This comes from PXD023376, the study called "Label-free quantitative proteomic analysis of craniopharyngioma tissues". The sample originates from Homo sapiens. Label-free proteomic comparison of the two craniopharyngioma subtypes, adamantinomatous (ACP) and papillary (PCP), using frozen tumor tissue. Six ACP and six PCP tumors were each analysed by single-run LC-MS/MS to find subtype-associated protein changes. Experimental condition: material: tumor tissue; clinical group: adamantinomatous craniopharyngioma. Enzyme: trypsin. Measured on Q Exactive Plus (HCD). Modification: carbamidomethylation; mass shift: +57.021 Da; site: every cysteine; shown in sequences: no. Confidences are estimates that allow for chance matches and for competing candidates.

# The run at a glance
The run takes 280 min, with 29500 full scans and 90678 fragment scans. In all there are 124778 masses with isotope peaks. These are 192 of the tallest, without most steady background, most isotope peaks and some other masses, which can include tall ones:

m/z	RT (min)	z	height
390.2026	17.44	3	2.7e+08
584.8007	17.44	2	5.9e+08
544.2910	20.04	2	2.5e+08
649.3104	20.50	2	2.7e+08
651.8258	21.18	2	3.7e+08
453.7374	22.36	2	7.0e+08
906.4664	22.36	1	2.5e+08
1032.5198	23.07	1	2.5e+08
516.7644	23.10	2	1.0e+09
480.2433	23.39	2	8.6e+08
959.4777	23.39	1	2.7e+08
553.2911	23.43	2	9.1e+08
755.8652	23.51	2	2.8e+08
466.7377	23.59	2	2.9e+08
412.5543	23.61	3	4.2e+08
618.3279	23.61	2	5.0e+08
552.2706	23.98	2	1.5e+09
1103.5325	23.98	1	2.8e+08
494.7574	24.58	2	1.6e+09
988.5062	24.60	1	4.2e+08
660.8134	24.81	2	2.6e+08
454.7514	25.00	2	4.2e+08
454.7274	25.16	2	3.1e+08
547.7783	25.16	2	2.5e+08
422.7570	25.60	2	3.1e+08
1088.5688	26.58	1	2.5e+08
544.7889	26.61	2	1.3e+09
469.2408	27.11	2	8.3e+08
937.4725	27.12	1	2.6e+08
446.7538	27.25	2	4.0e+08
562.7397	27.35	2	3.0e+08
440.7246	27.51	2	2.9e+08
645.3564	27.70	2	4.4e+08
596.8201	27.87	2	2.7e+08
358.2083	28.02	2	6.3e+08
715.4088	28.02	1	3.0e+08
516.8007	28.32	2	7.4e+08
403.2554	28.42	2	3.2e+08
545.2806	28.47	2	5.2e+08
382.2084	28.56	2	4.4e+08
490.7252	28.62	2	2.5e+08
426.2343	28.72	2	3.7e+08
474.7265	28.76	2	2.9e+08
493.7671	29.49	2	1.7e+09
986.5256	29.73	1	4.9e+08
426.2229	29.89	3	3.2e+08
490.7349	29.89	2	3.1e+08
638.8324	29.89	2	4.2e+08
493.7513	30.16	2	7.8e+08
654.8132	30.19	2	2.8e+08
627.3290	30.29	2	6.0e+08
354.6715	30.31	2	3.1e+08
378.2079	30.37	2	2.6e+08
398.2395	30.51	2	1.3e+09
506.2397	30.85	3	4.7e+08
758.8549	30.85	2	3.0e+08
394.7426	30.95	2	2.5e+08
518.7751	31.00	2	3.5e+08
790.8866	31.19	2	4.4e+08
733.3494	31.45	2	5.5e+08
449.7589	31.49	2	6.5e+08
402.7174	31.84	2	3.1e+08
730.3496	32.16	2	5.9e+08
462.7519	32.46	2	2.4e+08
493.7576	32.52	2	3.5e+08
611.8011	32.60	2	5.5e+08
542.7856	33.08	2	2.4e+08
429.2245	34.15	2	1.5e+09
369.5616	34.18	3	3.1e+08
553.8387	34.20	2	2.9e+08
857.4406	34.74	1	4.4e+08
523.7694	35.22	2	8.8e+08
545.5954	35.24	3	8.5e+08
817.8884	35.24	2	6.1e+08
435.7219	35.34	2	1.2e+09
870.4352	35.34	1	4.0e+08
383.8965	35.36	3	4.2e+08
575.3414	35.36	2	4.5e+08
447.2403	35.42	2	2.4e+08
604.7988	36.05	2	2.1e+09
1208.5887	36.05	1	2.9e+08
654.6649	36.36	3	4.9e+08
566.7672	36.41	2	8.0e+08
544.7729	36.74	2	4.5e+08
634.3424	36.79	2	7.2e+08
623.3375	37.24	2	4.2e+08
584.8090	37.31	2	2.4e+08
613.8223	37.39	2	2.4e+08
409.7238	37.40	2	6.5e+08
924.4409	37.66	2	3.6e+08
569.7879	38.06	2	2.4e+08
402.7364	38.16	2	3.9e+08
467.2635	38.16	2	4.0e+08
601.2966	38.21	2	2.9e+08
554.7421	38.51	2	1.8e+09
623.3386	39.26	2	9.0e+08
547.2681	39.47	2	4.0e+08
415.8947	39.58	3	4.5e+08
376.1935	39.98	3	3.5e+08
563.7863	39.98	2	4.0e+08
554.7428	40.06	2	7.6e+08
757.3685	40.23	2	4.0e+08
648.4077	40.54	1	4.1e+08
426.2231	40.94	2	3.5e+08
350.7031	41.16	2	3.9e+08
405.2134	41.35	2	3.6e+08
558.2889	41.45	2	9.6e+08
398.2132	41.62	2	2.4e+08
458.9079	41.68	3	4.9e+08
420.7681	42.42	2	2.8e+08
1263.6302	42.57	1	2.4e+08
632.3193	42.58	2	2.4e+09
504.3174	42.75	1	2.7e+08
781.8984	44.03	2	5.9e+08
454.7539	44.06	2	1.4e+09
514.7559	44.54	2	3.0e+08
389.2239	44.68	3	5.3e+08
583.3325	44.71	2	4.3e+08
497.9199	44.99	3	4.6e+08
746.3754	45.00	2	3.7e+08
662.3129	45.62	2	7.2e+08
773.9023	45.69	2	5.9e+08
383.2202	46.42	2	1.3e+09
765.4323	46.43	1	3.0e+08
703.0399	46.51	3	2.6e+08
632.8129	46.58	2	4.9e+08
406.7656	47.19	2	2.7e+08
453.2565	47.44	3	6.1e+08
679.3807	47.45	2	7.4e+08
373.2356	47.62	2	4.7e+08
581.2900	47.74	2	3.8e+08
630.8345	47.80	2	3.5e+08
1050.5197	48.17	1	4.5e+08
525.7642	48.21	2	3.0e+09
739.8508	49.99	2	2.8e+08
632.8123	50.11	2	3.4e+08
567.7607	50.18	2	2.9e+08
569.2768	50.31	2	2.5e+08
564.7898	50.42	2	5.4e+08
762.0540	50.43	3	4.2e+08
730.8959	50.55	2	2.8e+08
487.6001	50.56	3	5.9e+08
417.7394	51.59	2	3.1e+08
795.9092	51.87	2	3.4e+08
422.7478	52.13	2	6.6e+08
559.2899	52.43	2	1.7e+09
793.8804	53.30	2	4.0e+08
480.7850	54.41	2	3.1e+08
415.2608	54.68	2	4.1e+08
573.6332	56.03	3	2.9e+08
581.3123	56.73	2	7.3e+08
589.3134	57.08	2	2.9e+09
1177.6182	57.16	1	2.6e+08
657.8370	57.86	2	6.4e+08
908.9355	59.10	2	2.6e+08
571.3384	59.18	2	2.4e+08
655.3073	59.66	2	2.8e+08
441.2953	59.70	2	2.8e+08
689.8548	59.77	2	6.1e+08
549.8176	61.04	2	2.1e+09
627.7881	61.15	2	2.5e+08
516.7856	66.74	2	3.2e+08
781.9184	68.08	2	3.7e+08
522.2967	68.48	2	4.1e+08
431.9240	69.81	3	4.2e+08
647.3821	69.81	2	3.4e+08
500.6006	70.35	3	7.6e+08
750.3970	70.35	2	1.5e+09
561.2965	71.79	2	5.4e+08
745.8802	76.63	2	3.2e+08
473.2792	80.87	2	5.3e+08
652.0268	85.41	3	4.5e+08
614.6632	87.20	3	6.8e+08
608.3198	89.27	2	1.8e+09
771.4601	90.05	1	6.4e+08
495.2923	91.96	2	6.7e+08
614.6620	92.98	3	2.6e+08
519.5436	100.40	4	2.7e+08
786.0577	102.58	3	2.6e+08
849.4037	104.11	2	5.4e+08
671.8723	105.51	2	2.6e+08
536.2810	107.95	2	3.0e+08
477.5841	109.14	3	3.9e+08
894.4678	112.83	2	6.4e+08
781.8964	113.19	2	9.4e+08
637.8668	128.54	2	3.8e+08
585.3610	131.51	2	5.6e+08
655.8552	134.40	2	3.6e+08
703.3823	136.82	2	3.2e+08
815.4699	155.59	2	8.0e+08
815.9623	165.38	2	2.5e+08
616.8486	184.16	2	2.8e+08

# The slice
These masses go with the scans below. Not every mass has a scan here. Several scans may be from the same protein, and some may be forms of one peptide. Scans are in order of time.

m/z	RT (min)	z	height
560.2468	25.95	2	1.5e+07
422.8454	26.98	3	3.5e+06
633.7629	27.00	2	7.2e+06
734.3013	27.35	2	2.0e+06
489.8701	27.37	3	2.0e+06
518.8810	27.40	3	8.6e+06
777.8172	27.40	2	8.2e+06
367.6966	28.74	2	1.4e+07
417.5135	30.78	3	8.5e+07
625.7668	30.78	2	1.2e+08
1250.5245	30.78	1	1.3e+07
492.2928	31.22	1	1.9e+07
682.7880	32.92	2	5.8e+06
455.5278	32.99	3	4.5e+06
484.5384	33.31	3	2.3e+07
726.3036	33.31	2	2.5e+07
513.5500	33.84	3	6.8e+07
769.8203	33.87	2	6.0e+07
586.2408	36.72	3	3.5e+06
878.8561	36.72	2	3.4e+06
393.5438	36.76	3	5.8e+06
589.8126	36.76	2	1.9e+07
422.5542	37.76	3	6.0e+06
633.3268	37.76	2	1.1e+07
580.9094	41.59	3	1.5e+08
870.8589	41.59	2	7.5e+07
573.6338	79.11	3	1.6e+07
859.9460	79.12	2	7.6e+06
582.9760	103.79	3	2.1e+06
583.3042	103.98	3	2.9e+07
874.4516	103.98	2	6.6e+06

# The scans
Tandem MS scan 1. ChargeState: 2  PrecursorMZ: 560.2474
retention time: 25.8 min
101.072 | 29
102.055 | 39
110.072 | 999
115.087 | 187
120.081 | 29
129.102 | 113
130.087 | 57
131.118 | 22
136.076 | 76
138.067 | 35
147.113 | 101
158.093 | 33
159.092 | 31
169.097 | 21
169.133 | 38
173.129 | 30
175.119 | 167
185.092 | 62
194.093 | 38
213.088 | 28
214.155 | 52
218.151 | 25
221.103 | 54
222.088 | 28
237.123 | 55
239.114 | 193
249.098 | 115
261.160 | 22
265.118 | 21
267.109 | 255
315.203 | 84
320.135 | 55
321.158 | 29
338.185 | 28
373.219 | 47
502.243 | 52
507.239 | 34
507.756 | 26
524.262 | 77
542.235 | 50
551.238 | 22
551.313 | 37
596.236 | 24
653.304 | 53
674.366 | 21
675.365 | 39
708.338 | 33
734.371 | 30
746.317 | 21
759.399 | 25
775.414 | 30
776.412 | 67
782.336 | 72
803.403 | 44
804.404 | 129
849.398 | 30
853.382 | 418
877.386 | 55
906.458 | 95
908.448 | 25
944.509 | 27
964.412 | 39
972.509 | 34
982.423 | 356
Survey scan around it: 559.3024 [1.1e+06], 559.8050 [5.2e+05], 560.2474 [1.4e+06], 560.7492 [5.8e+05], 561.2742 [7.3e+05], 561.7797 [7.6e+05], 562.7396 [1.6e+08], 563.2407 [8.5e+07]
Ions assigned: 175.119 is y1 +R, 338.185 is y2 +Y, 524.262 is y3 +W, 653.304 is y4 +E, 853.382 is y6 +AE, 982.423 is y7 +E, 267.109 is b2 +HE, 596.236 is b5 +AEE, 158.093 is y1-NH3, 321.158 is y2-NH3, 507.239 is y3-NH3, 964.412 is y7-H2O, 249.098 is b2-H2O, 320.135 is b3-H2O, 239.114 is a2, 551.238 is parent-H2O++, 102.055 is E immonium, 110.072 is H immonium, 136.076 is Y immonium, 159.092 is W immonium
Top candidate: HEAEEWYR
Est. probability: 99%
Close rivals: -

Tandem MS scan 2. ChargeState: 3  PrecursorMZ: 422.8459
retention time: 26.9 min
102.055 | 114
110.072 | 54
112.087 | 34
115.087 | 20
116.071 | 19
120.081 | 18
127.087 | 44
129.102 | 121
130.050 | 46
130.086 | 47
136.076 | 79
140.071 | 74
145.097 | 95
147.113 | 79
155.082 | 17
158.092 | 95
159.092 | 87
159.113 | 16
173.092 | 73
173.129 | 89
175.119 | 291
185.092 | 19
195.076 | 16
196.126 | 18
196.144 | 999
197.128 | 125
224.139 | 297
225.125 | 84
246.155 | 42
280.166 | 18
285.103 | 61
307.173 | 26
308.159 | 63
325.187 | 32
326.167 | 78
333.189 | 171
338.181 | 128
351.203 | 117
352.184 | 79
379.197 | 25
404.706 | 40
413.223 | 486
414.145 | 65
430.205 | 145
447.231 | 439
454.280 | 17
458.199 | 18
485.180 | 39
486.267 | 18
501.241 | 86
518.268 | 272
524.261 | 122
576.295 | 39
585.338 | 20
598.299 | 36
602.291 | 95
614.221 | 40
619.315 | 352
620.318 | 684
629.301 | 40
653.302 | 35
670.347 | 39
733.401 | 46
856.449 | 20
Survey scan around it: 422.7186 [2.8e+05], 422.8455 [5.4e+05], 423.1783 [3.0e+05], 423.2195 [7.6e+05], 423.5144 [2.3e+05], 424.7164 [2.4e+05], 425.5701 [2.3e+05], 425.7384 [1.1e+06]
Against scan 1, the neutral mass is about 147.04 Da heavier. Shared peaks include scan 1's y1, y2, y3 and y4. Moved by the same mass: that scan's b2 to 414.145 (b3 here).
Ions assigned: 175.119 is y1 +R, 338.181 is y2 +Y, 524.261 is y3 +W, 653.302 is y4 +E, 285.103 is b2 +M[Oxidation]H, 414.145 is b3 +E, 485.180 is b4 +A, 614.221 is b5 +E, 158.092 is y1-NH3, 102.055 is E immonium, 110.072 is H immonium, 112.087 is R-NH3 immonium, 136.076 is Y immonium, 159.092 is W immonium
Top candidate: M[Oxidation]HEAEEWYR
Est. probability: 90%
Close rivals: MH[Oxidation]EAEEWYR (prob. 5%)

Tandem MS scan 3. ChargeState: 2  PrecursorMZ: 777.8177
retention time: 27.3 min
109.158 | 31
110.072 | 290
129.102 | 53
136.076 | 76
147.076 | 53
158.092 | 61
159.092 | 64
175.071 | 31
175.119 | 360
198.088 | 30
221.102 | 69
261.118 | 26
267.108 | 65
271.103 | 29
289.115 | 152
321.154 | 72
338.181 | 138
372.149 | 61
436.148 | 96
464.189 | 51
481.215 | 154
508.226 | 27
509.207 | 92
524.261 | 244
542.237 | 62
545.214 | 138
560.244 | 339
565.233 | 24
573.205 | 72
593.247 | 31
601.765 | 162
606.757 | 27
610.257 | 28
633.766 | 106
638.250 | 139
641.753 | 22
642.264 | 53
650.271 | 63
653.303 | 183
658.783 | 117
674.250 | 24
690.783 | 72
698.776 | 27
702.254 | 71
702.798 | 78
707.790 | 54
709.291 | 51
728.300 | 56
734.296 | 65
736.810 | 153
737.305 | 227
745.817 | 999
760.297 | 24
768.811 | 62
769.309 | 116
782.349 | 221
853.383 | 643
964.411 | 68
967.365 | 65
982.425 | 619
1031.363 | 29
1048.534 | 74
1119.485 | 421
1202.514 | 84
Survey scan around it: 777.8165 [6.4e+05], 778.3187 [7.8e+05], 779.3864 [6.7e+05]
Compared with scan 2, this peptide measures about 288.10 Da heavier. Shared peaks include scan 2's y1, y2, y3 and y4. Moved by the same mass: that scan's b2 to 573.205 (b5 here), b3 to 702.254 (b6 here).
Ions assigned: 175.119 is y1 +R, 338.181 is y2 +Y, 524.261 is y3 +W, 653.303 is y4 +E, 782.349 is y5 +E, 853.383 is y6 +A, 982.425 is y7 +E, 1119.485 is y8 +H, 560.244 is y8++, 633.766 is y9++ +M[Oxidation], 690.783 is y10++ +N, 734.296 is y11++ +S, 175.071 is b2 +SS, 289.115 is b3 +N, 436.148 is b4 +M[Oxidation], 573.205 is b5 +H, 702.254 is b6 +E, 1031.363 is b9 +AEE, 158.092 is y1-NH3, 321.154 is y2-NH3, 964.411 is y7-H2O, 1202.514 is y9-CH4SO, 601.765 is y9-CH4SO++, 658.783 is y10-CH4SO++, 271.103 is b3-H2O, 372.149 is b4-CH4SO, 509.207 is b5-CH4SO, 638.250 is b6-CH4SO, 709.291 is b7-CH4SO, 147.076 is a2, 261.118 is a3, 545.214 is a5, 674.250 is a6, 745.817 is parent-CH4SO++, 768.811 is parent-H2O++, 769.309 is parent-NH3++, 267.108 is internal HE, 110.072 is H immonium, 136.076 is Y immonium, 159.092 is W immonium
Top candidate: SSNM[Oxidation]HEAEEWYR
Est. probability: 99%
Close rivals: -

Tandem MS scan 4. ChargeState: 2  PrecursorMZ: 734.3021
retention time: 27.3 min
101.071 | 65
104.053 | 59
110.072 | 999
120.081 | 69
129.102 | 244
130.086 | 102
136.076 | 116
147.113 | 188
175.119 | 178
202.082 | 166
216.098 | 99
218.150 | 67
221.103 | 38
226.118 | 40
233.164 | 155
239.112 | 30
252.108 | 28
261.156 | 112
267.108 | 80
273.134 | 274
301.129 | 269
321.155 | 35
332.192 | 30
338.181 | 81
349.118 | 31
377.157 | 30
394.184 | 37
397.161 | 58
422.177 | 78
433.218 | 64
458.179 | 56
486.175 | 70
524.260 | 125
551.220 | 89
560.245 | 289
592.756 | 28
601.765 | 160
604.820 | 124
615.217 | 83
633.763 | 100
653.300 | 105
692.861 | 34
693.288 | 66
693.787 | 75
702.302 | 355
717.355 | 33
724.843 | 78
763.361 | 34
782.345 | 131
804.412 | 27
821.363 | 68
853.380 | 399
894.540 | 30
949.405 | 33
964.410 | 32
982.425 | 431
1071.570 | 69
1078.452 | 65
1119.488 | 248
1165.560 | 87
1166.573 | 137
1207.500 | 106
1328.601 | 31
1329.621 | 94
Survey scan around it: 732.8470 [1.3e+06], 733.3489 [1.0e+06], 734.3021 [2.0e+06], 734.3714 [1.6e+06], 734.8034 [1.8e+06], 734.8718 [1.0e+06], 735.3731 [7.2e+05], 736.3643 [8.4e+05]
Compared with scan 3, the neutral mass is about 87.03 Da lighter. Shared peaks include that scan's y3, y4, y5, y6, y7, y8, y8++ and y9++. Moved by the same mass: that scan's b3 to 202.082 (b2 here), b4 to 349.118 (b3 here), b5 to 486.175 (b4 here), b6 to 615.217 (b5 here).
Ions assigned: 175.119 is y1 +R, 338.181 is y2 +Y, 524.260 is y3 +W, 653.300 is y4 +E, 782.345 is y5 +E, 853.380 is y6 +A, 982.425 is y7 +E, 1119.488 is y8 +H, 560.245 is y8++, 633.763 is y9++ +M[Oxidation], 202.082 is b2 +SN, 349.118 is b3 +M[Oxidation], 486.175 is b4 +H, 615.217 is b5 +E, 321.155 is y2-NH3, 964.410 is y7-H2O, 601.765 is y9-CH4SO++, 422.177 is b4-CH4SO, 551.220 is b5-CH4SO, 458.179 is a4, 702.302 is parent-CH4SO++, 239.112 is internal HE-CO, 267.108 is internal HE, 104.053 is M immonium, 110.072 is H immonium, 136.076 is Y immonium
Top candidate: SNM[Oxidation]HEAEEWYR
Est. probability: 99%
Close rivals: -

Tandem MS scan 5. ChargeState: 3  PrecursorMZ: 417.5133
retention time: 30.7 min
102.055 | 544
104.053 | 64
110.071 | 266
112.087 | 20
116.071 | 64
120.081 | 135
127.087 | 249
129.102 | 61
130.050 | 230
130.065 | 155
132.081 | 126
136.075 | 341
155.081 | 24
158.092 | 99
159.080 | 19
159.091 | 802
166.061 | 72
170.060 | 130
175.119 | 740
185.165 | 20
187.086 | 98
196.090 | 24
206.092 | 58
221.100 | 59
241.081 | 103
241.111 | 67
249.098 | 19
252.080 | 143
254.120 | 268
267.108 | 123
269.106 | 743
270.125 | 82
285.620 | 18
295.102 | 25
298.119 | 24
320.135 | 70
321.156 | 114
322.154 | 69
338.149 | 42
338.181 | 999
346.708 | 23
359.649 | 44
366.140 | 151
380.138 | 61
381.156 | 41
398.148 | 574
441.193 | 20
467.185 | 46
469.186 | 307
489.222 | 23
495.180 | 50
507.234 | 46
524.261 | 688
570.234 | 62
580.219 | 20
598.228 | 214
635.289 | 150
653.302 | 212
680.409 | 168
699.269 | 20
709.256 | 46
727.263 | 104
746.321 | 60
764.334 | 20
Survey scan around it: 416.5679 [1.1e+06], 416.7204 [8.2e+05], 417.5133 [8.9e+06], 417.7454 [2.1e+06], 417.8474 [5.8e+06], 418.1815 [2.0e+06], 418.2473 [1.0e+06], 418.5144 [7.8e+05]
Against scan 2, the neutral mass is about 16.00 Da lighter. The peaks in common include scan 2's y1, y2, y3 and y4. Shifted by that mass: scan 2's b2 to 269.106, b3 to 398.148, b4 to 469.186, b5 to 598.228.
Ions assigned: 175.119 is y1 +R, 338.181 is y2 +Y, 524.261 is y3 +W, 653.302 is y4 +E, 269.106 is b2 +MH, 398.148 is b3 +E, 469.186 is b4 +A, 598.228 is b5 +E, 727.263 is b6 +E, 158.092 is y1-NH3, 321.156 is y2-NH3, 507.234 is y3-NH3, 254.120 is y3-NH3++, 635.289 is y4-H2O, 764.334 is y5-H2O, 380.138 is b3-H2O, 580.219 is b5-H2O, 709.256 is b6-H2O, 241.111 is a2, 441.193 is a4, 570.234 is a5, 249.098 is internal HE-H2O, 267.108 is internal HE, 467.185 is internal HEAE, 102.055 is E immonium, 104.053 is M immonium, 110.071 is H immonium, 112.087 is R-NH3 immonium, 136.075 is Y immonium, 159.091 is W immonium
Top candidate: MHEAEEWYR
Est. probability: 99%
Close rivals: -

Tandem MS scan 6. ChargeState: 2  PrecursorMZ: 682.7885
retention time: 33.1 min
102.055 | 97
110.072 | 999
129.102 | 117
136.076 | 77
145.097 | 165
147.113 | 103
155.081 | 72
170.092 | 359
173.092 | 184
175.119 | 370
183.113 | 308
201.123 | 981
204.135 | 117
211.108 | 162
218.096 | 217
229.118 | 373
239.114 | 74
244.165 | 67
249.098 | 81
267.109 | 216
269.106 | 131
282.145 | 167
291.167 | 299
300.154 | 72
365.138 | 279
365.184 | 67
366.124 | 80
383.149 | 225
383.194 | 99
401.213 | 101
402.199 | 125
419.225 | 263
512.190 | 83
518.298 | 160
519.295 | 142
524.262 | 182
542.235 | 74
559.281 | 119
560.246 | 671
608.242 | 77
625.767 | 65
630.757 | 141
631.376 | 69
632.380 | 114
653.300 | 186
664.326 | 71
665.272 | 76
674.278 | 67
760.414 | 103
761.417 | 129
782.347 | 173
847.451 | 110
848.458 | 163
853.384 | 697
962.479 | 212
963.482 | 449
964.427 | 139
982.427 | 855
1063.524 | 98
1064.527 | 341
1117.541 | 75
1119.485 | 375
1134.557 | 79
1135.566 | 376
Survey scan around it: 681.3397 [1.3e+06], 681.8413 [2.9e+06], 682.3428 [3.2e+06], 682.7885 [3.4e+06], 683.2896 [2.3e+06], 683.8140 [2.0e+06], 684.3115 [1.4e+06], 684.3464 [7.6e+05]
Compared with scan 5, the neutral mass is about 114.04 Da heavier. Shared peaks include scan 5's y1, y3 and y4. Shifted by that mass: scan 5's b2 to 383.149 (b3 here), b3 to 512.190 (b4 here).
Ions assigned: 175.119 is y1 +R, 524.262 is y3 +WY, 653.300 is y4 +E, 782.347 is y5 +E, 853.384 is y6 +A, 982.427 is y7 +E, 1119.485 is y8 +H, 560.246 is y8++, 625.767 is y9++ +M, 383.149 is b3 +NMH, 512.190 is b4 +E, 365.138 is b3-H2O, 366.124 is b3-NH3, 218.096 is a2, 674.278 is parent-NH3++, 239.114 is internal HE-CO, 249.098 is internal HE-H2O, 267.109 is internal HE, 269.106 is internal MH, 102.055 is E immonium, 110.072 is H immonium, 136.076 is Y immonium
Top candidate: NMHEAEEWYR
Est. probability: 99%
Close rivals: -

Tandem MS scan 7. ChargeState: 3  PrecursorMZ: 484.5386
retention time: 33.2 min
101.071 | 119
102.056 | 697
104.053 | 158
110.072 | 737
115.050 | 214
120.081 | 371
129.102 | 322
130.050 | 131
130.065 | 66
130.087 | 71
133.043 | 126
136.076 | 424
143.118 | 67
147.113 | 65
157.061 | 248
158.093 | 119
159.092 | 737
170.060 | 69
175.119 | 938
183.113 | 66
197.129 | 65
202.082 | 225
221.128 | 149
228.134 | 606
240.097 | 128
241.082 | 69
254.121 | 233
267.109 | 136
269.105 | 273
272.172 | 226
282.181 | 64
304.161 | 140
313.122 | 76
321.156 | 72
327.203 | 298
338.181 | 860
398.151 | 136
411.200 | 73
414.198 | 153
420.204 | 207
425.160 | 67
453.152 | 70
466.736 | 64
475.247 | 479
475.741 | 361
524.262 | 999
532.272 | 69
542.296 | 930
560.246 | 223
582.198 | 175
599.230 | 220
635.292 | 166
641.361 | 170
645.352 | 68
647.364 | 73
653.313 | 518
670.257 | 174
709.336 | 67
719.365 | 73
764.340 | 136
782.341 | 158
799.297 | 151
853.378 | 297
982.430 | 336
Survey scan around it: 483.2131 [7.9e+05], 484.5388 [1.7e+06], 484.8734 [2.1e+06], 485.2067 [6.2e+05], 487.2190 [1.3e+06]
Relative to scan 4, this peptide measures about 16.00 Da lighter. Recurring here: scan 4's y1, y2, y3, y4, y5, y6, y7 and y8++. Moved by the same mass: that scan's b5 to 599.230.
Ions assigned: 175.119 is y1 +R, 338.181 is y2 +Y, 524.262 is y3 +W, 653.313 is y4 +E, 782.341 is y5 +E, 853.378 is y6 +A, 982.430 is y7 +E, 560.246 is y8++ +H, 202.082 is b2 +SN, 599.230 is b5 +MHE, 670.257 is b6 +A, 799.297 is b7 +E, 158.093 is y1-NH3, 321.156 is y2-NH3, 254.121 is y3-NH3++, 635.292 is y4-H2O, 764.340 is y5-H2O, 453.152 is b4-NH3, 582.198 is b5-NH3, 267.109 is internal HE, 269.105 is internal MH, 398.151 is internal MHE, 102.056 is E immonium, 104.053 is M immonium, 110.072 is H immonium, 136.076 is Y immonium, 159.092 is W immonium
Top candidate: SNMHEAEEWYR
Est. probability: 99%
Close rivals: -

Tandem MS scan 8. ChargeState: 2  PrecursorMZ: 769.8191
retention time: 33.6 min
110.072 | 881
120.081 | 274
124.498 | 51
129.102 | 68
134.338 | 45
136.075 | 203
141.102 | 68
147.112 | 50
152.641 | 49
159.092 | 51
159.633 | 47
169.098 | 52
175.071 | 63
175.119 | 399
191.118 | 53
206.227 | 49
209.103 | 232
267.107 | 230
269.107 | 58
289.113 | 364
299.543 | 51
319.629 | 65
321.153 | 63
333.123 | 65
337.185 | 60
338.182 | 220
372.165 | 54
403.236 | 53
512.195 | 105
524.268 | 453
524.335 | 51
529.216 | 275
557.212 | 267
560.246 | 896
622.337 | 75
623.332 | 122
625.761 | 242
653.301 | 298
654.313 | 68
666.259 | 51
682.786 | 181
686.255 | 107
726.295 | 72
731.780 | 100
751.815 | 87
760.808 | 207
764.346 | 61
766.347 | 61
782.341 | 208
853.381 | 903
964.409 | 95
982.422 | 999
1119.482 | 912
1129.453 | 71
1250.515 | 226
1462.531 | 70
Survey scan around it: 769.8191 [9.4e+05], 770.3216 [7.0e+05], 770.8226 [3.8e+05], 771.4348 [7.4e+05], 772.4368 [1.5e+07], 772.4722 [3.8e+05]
Relative to scan 3, this peptide measures about 16.00 Da lighter. Recurring here: that scan's y1, y2, y4, y5, y6, y7, y8 and y8++. Shifted by that mass, divided by the ion's charge: that scan's b5 to 557.212, b6 to 686.255, y9++ to 625.761, y10++ to 682.786, y11++ to 726.295.
Ions assigned: 175.119 is y1 +R, 338.182 is y2 +Y, 653.301 is y4 +EW, 782.341 is y5 +E, 853.381 is y6 +A, 982.422 is y7 +E, 1119.482 is y8 +H, 560.246 is y8++, 1250.515 is y9 +M, 625.761 is y9++, 682.786 is y10++ +N, 726.295 is y11++ +S, 175.071 is b2 +SS, 289.113 is b3 +N, 557.212 is b5 +MH, 686.255 is b6 +E, 321.153 is y2-NH3, 964.409 is y7-H2O, 529.216 is a5, 760.808 is parent-H2O++, 267.107 is internal HE, 269.107 is internal MH, 333.123 is internal SNM, 512.195 is internal NMHE, 110.072 is H immonium, 136.075 is Y immonium, 159.092 is W immonium
Top candidate: SSNMHEAEEWYR
Est. probability: 99%
Close rivals: -

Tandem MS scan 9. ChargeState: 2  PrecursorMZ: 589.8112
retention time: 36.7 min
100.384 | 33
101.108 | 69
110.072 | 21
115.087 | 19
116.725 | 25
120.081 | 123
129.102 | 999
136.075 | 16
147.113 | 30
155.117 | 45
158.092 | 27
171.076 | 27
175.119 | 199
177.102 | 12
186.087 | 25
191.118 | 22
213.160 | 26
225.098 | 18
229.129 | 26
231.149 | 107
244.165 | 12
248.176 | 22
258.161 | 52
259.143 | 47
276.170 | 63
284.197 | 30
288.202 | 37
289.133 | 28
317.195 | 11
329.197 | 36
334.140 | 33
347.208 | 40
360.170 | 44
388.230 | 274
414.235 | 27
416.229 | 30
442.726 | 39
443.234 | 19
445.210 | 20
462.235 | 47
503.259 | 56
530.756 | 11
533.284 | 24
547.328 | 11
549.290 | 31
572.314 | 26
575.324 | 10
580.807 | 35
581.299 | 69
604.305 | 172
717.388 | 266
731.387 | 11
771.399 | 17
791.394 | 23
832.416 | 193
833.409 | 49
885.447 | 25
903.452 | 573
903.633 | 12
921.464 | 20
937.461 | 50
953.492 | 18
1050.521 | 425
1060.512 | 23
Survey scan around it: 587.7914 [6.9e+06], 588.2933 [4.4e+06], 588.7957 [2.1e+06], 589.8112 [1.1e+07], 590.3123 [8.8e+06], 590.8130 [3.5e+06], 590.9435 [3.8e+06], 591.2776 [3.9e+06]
Ions assigned: 175.119 is y1 +R, 317.195 is y3 +AA, 388.230 is y4 +A, 503.259 is y5 +D, 604.305 is y6 +T, 717.388 is y7 +L, 832.416 is y8 +D, 903.452 is y9 +A, 1050.521 is y10 +F, 276.170 is b2 +KF, 347.208 is b3 +A, 462.235 is b4 +D, 575.324 is b5 +L, 791.394 is b7 +TD, 158.092 is y1-NH3, 229.129 is y2-NH3, 885.447 is y9-H2O, 258.161 is b2-H2O, 259.143 is b2-NH3, 329.197 is b3-H2O, 445.210 is b4-NH3, 101.108 is a1, 248.176 is a2, 580.807 is parent-H2O++, 581.299 is parent-NH3++, 334.140 is internal FAD, 120.081 is F immonium
Top candidate: KFADLTDAAAR
Est. probability: 99%
Close rivals: -

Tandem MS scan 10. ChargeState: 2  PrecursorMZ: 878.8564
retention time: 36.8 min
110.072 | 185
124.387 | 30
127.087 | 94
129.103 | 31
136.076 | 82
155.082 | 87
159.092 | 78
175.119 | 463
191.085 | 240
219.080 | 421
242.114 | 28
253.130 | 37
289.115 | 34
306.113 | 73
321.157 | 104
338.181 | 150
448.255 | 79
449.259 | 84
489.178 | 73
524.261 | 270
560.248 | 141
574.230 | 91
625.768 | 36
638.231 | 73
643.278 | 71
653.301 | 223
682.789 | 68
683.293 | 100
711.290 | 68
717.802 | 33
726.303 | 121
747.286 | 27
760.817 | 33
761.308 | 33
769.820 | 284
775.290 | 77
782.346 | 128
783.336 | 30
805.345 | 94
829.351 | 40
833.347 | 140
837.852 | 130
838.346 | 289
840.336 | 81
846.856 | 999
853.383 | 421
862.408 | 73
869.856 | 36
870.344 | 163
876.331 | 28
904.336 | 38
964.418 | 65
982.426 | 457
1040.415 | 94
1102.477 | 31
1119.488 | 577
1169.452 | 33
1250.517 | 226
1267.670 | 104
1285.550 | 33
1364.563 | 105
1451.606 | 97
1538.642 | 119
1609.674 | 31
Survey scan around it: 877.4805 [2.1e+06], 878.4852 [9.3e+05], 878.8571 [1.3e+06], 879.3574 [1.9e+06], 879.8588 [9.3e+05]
Compared with scan 3, the neutral mass is about 202.08 Da heavier. Recurring here: scan 3's y2, y3, y4, y5, y6, y7, y8 and y8++. Shifted by that mass: that scan's b4 to 638.231 (b6 here), b5 to 775.290 (b7 here), b6 to 904.336 (b8 here).
Ions assigned: 175.119 is y1 +R, 338.181 is y2 +Y, 524.261 is y3 +W, 653.301 is y4 +E, 782.346 is y5 +E, 853.383 is y6 +A, 982.426 is y7 +E, 1119.488 is y8 +H, 560.248 is y8++, 1250.517 is y9 +M, 625.768 is y9++, 1364.563 is y10 +N, 682.789 is y10++, 1451.606 is y11 +S, 726.303 is y11++, 1538.642 is y12 +S, 769.820 is y12++, 1609.674 is y13 +A, 805.345 is y13++, 219.080 is b2 +M[Oxidation]A, 306.113 is b3 +S, 638.231 is b6 +SNM, 775.290 is b7 +H, 904.336 is b8 +E, 321.157 is y2-NH3, 964.418 is y7-H2O, 760.817 is y12-H2O++, 761.308 is y12-NH3++, 155.082 is b2-CH4SO, 242.114 is b3-CH4SO, 489.178 is b5-H2O, 574.230 is b6-CH4SO, 711.290 is b7-CH4SO, 840.336 is b8-CH4SO, 1040.415 is b10-CH4SO, 1169.452 is b11-CH4SO, 191.085 is a2, 876.331 is a8, 846.856 is parent-CH4SO++, 869.856 is parent-H2O++, 870.344 is parent-NH3++, 289.115 is internal SSN, 110.072 is H immonium, 136.076 is Y immonium, 159.092 is W immonium, 683.293 is y10++ M+1
Top candidate: M[Oxidation]ASSNMHEAEEWYR
Est. probability: 99%
Close rivals: -

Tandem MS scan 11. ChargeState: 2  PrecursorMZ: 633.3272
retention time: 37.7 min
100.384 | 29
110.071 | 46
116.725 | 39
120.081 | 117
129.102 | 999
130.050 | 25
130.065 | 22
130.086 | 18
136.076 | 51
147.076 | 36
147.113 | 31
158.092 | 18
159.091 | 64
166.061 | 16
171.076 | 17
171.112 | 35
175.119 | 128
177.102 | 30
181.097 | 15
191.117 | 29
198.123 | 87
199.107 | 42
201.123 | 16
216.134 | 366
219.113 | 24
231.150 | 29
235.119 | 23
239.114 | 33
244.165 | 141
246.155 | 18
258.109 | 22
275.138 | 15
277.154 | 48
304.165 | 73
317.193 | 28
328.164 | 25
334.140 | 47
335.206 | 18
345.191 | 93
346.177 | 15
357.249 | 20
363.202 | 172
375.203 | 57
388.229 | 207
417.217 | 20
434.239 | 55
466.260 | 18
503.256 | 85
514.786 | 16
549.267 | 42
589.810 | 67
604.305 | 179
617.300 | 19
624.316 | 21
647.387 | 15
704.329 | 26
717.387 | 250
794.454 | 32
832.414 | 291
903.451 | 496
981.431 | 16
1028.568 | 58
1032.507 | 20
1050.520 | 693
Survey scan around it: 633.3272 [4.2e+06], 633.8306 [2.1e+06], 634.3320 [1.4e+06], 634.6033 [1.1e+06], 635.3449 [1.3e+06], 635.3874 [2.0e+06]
Against scan 9, the neutral mass is about 87.03 Da heavier. Shared peaks include scan 9's y3, y4, y5, y6, y7, y8, y9 and y10. Moved by the same mass: that scan's b2 to 363.202 (b3 here), b3 to 434.239 (b4 here), b4 to 549.267 (b5 here).
Ions assigned: 175.119 is y1 +R, 246.155 is y2 +A, 317.193 is y3 +A, 388.229 is y4 +A, 503.256 is y5 +D, 604.305 is y6 +T, 717.387 is y7 +L, 832.414 is y8 +D, 903.451 is y9 +A, 1050.520 is y10 +F, 589.810 is y11++ +K, 216.134 is b2 +SK, 363.202 is b3 +F, 434.239 is b4 +A, 549.267 is b5 +D, 158.092 is y1-NH3, 1032.507 is y10-H2O, 198.123 is b2-H2O, 199.107 is b2-NH3, 345.191 is b3-H2O, 346.177 is b3-NH3, 417.217 is b4-NH3, 335.206 is a3, 624.316 is parent-H2O++, 191.117 is internal FA-CO, 219.113 is internal FA, 258.109 is internal DAA, 334.140 is internal FAD, 120.081 is F immonium
Top candidate: SKFADLTDAAAR
Est. probability: 99%
Close rivals: -

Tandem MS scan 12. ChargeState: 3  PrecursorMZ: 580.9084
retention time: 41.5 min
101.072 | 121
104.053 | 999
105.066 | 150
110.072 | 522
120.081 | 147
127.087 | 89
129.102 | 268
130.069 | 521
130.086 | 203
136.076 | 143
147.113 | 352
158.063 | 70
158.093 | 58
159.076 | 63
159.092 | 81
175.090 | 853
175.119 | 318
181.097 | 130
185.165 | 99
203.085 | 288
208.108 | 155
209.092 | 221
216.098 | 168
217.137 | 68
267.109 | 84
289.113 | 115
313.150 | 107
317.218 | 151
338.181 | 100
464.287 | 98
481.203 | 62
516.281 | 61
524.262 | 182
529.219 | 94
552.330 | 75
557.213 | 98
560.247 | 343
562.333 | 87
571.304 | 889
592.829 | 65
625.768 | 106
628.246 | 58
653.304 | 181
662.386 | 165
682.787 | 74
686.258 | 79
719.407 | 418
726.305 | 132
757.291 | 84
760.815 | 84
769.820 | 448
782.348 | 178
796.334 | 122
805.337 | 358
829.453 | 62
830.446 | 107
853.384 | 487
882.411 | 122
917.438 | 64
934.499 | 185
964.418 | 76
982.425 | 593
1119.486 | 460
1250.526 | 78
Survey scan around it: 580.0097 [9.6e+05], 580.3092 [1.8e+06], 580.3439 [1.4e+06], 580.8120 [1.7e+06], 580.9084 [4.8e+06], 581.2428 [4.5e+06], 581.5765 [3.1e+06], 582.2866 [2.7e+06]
Relative to scan 10, this peptide measures about 15.99 Da lighter. Recurring here: that scan's y8, y8++, y9, y9++, y10++, y11++, y12++ and y13++. Moved by the same mass: that scan's b2 to 203.085.
Ions assigned: 175.119 is y1 +R, 338.181 is y2 +Y, 524.262 is y3 +W, 653.304 is y4 +E, 782.348 is y5 +E, 853.384 is y6 +A, 982.425 is y7 +E, 1119.486 is y8 +H, 560.247 is y8++, 1250.526 is y9 +M, 625.768 is y9++, 682.787 is y10++ +N, 726.305 is y11++ +S, 769.820 is y12++ +S, 805.337 is y13++ +A, 203.085 is b2 +MA, 158.093 is y1-NH3, 964.418 is y7-H2O, 760.815 is y12-H2O++, 796.334 is y13-H2O++, 175.090 is a2, 159.076 is internal AS, 267.109 is internal HE, 289.113 is internal SSN, 104.053 is M immonium, 110.072 is H immonium, 136.076 is Y immonium, 159.092 is W immonium
Top candidate: MASSNMHEAEEWYR
Est. probability: 99%
Close rivals: -

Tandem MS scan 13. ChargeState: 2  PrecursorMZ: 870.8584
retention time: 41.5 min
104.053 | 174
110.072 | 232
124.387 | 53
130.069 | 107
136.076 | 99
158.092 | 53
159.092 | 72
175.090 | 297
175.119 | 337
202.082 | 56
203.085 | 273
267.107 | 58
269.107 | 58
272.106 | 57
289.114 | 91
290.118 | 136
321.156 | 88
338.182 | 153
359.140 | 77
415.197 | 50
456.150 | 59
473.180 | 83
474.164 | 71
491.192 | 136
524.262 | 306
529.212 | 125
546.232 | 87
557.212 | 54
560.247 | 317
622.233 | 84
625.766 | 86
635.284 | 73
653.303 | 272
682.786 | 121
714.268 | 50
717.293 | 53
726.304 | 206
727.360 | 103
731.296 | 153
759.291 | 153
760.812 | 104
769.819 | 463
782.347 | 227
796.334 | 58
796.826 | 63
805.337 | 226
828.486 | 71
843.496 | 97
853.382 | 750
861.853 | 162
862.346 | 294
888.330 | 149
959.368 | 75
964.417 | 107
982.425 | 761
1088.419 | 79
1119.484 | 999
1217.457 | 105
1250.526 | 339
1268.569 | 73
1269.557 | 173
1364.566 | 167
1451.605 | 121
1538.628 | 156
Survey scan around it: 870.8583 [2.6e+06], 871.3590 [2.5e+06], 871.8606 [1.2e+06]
Same neutral mass as scan 12, in a different charge state and at about the same time. The peaks in common include that scan's y8, y8++, y9, y9++, y10++, y11++, y12++ and y13++.
Ions assigned: 175.119 is y1 +R, 338.182 is y2 +Y, 524.262 is y3 +W, 653.303 is y4 +E, 782.347 is y5 +E, 853.382 is y6 +A, 982.425 is y7 +E, 1119.484 is y8 +H, 560.247 is y8++, 1250.526 is y9 +M, 625.766 is y9++, 1364.566 is y10 +N, 682.786 is y10++, 1451.605 is y11 +S, 726.304 is y11++, 1538.628 is y12 +S, 769.819 is y12++, 805.337 is y13++ +A, 203.085 is b2 +MA, 290.118 is b3 +S, 491.192 is b5 +SN, 622.233 is b6 +M, 759.291 is b7 +H, 888.330 is b8 +E, 959.368 is b9 +A, 1088.419 is b10 +E, 1217.457 is b11 +E, 158.092 is y1-NH3, 321.156 is y2-NH3, 964.417 is y7-H2O, 717.293 is y11-H2O++, 760.812 is y12-H2O++, 796.334 is y13-H2O++, 796.826 is y13-NH3++, 272.106 is b3-H2O, 359.140 is b4-H2O, 473.180 is b5-H2O, 474.164 is b5-NH3, 175.090 is a2, 731.296 is a7, 861.853 is parent-H2O++, 862.346 is parent-NH3++, 202.082 is internal SN, 267.107 is internal HE, 269.107 is internal MH, 289.114 is internal SSN, 104.053 is M immonium, 110.072 is H immonium, 136.076 is Y immonium, 159.092 is W immonium
Top candidate: MASSNMHEAEEWYR
Est. probability: 99%
Close rivals: -

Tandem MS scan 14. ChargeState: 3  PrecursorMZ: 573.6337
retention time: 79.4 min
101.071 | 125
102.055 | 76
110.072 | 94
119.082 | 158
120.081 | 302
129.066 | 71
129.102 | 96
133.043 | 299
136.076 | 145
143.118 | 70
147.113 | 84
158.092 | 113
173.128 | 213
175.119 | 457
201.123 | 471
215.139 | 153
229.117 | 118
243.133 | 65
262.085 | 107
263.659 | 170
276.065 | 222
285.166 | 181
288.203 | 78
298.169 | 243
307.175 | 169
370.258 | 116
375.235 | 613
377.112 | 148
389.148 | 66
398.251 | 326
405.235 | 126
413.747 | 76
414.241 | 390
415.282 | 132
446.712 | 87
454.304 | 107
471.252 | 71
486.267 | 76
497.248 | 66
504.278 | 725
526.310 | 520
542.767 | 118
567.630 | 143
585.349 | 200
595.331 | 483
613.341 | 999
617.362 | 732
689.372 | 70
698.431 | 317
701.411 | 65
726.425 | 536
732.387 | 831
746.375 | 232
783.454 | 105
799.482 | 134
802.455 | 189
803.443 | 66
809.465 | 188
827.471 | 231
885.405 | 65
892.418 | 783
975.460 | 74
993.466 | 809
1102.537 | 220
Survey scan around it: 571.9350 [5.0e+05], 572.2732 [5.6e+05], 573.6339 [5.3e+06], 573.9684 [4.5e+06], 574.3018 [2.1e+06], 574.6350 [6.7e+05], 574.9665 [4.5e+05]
Ions assigned: 175.119 is y1 +R, 288.203 is y2 +L, 375.235 is y3 +S, 504.278 is y4 +E, 617.362 is y5 +L, 732.387 is y6 +D, 892.418 is y7 +C, 446.712 is y7++, 993.466 is y8 +T, 285.166 is b2 +RQ, 398.251 is b3 +L, 526.310 is b4 +Q, 263.659 is b4++, 613.341 is b5 +S, 307.175 is b5++, 726.425 is b6 +L, 827.471 is b7 +T, 414.241 is b7++, 1102.537 is b9 +CD, 158.092 is y1-NH3, 486.267 is y4-H2O, 975.460 is y8-H2O, 595.331 is b5-H2O, 298.169 is b5-H2O++, 809.465 is b7-H2O, 405.235 is b7-H2O++, 542.767 is b9-H2O++, 370.258 is a3, 585.349 is a5, 698.431 is a6, 799.482 is a7, 567.630 is parent-H2O+++, 173.128 is internal SL-CO, 201.123 is internal SL, 215.139 is internal LT, 229.117 is internal DL, 243.133 is internal LE, 262.085 is internal TC, 276.065 is internal CD, 377.112 is internal TCD, 389.148 is internal CDL, 101.071 is Q immonium, 102.055 is E immonium, 133.043 is C(cam) immonium
Top candidate: RQLQSLTCDLESLR
Est. probability: 99%
Close rivals: -

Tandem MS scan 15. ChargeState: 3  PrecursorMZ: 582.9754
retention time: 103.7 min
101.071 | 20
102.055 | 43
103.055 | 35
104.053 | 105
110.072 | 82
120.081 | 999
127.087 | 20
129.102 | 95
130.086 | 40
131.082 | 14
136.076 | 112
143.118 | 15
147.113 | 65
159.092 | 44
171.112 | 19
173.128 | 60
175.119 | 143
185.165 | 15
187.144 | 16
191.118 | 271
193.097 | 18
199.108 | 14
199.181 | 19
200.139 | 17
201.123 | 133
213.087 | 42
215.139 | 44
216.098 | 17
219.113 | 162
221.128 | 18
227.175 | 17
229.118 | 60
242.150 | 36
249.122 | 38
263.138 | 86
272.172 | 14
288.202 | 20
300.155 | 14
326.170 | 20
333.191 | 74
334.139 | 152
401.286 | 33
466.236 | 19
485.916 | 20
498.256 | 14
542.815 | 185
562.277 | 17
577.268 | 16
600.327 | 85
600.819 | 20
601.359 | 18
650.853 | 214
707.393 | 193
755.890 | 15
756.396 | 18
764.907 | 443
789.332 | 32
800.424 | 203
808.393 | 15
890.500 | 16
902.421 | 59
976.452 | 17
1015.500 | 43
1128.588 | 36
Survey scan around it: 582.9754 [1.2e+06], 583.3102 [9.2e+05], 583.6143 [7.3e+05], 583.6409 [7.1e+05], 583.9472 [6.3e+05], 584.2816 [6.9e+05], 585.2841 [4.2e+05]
Ions assigned: 175.119 is y1 +R, 288.202 is y2 +L, 401.286 is y3 +L, 542.815 is y10++, 600.327 is y11++ +D, 650.853 is y12++ +T, 707.393 is y13++ +L, 764.907 is y14++ +D, 800.424 is y15++ +A, 219.113 is b2 +FA, 334.139 is b3 +D, 756.396 is y14-NH3++, 191.118 is a2, 187.144 is internal LT-CO, 199.181 is internal LL-CO, 201.123 is internal DL-CO, 215.139 is internal LT, 227.175 is internal LL, 229.118 is internal DL, 300.155 is internal ADL, 102.055 is E immonium, 120.081 is F immonium
Top candidate: FADLTDAAARNAELLR
Est. probability: 99%
Close rivals: -

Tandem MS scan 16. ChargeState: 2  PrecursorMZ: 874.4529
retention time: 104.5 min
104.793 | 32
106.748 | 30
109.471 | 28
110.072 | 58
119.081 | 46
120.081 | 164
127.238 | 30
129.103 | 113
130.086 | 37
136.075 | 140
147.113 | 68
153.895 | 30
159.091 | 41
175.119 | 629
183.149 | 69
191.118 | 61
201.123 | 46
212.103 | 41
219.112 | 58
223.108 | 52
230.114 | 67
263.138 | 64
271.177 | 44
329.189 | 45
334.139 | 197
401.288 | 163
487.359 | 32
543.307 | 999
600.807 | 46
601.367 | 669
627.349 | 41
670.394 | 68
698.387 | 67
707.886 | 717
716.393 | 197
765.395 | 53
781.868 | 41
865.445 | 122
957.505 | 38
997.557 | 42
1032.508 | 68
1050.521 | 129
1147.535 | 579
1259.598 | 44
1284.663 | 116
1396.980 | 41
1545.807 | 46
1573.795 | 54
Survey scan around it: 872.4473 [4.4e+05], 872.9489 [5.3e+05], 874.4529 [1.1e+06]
Against scan 15, the neutral mass is about 0.99 Da heavier. The peaks in common include that scan's b2, b3, y1 and y3. Moved by the same mass, divided by the ion's charge: scan 15's y10++ to 543.307, y13++ to 707.886, y14++ to 765.395.
Ions assigned: 175.119 is y1 +R, 401.288 is y3 +LL, 601.367 is y5 +AE, 716.393 is y6 +N[Deamidated], 543.307 is y10++, 707.886 is y13++ +LTD, 765.395 is y14++ +D, 219.112 is b2 +FA, 334.139 is b3 +D, 1032.508 is b10, 1147.535 is b11 +N[Deamidated], 1573.795 is b15, 271.177 is y2-NH3, 698.387 is y6-H2O, 1284.663 is y12-NH3, 191.118 is a2, 865.445 is parent-H2O++, 120.081 is F immonium
Top candidate: FADLTDAAARN[Deamidated]AELLR
Est. probability: 90%
Close rivals: -

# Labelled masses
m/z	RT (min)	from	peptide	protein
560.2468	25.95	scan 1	HEAEEWYR	GFAP
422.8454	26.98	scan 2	M[Oxidation]HEAEEWYR (site uncertain)	GFAP
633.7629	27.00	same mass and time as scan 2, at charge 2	M[Oxidation]HEAEEWYR (site uncertain)	GFAP
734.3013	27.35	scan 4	SNM[Oxidation]HEAEEWYR	GFAP
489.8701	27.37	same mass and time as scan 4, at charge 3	SNM[Oxidation]HEAEEWYR	GFAP
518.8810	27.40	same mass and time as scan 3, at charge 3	SSNM[Oxidation]HEAEEWYR	GFAP
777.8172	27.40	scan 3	SSNM[Oxidation]HEAEEWYR	GFAP
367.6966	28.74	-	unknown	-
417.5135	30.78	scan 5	MHEAEEWYR	GFAP
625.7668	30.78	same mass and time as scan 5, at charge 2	MHEAEEWYR	GFAP
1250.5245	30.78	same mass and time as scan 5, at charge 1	MHEAEEWYR	GFAP
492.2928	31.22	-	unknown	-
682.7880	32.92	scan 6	NMHEAEEWYR	GFAP
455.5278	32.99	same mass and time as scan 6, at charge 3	NMHEAEEWYR	GFAP
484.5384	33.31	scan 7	SNMHEAEEWYR	GFAP
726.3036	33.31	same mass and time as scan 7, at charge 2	SNMHEAEEWYR	GFAP
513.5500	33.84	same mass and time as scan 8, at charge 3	SSNMHEAEEWYR	GFAP
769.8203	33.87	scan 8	SSNMHEAEEWYR	GFAP
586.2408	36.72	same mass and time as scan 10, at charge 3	M[Oxidation]ASSNMHEAEEWYR	GFAP
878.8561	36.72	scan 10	M[Oxidation]ASSNMHEAEEWYR	GFAP
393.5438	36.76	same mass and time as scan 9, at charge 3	KFADLTDAAAR	GFAP
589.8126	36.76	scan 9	KFADLTDAAAR	GFAP
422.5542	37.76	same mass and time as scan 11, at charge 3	SKFADLTDAAAR	GFAP
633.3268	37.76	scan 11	SKFADLTDAAAR	GFAP
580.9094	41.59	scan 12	MASSNMHEAEEWYR	GFAP
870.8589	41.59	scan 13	MASSNMHEAEEWYR	GFAP
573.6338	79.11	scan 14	RQLQSLTCDLESLR	GFAP
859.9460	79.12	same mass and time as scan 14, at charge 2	RQLQSLTCDLESLR	GFAP
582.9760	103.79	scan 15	FADLTDAAARNAELLR	GFAP
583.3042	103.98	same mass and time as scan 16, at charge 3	FADLTDAAARN[Deamidated]AELLR	GFAP
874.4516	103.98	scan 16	FADLTDAAARN[Deamidated]AELLR	GFAP

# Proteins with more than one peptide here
- Scans 1, 2, 3, 4, 5, 6, 7, 8, 9, 10, 11, 12, 13, 14, 15 and 16: 10 peptides of Glial fibrillary acidic protein (GFAP, P14136). These scans cover residues 245-276 and 287-300 of its 432 residues.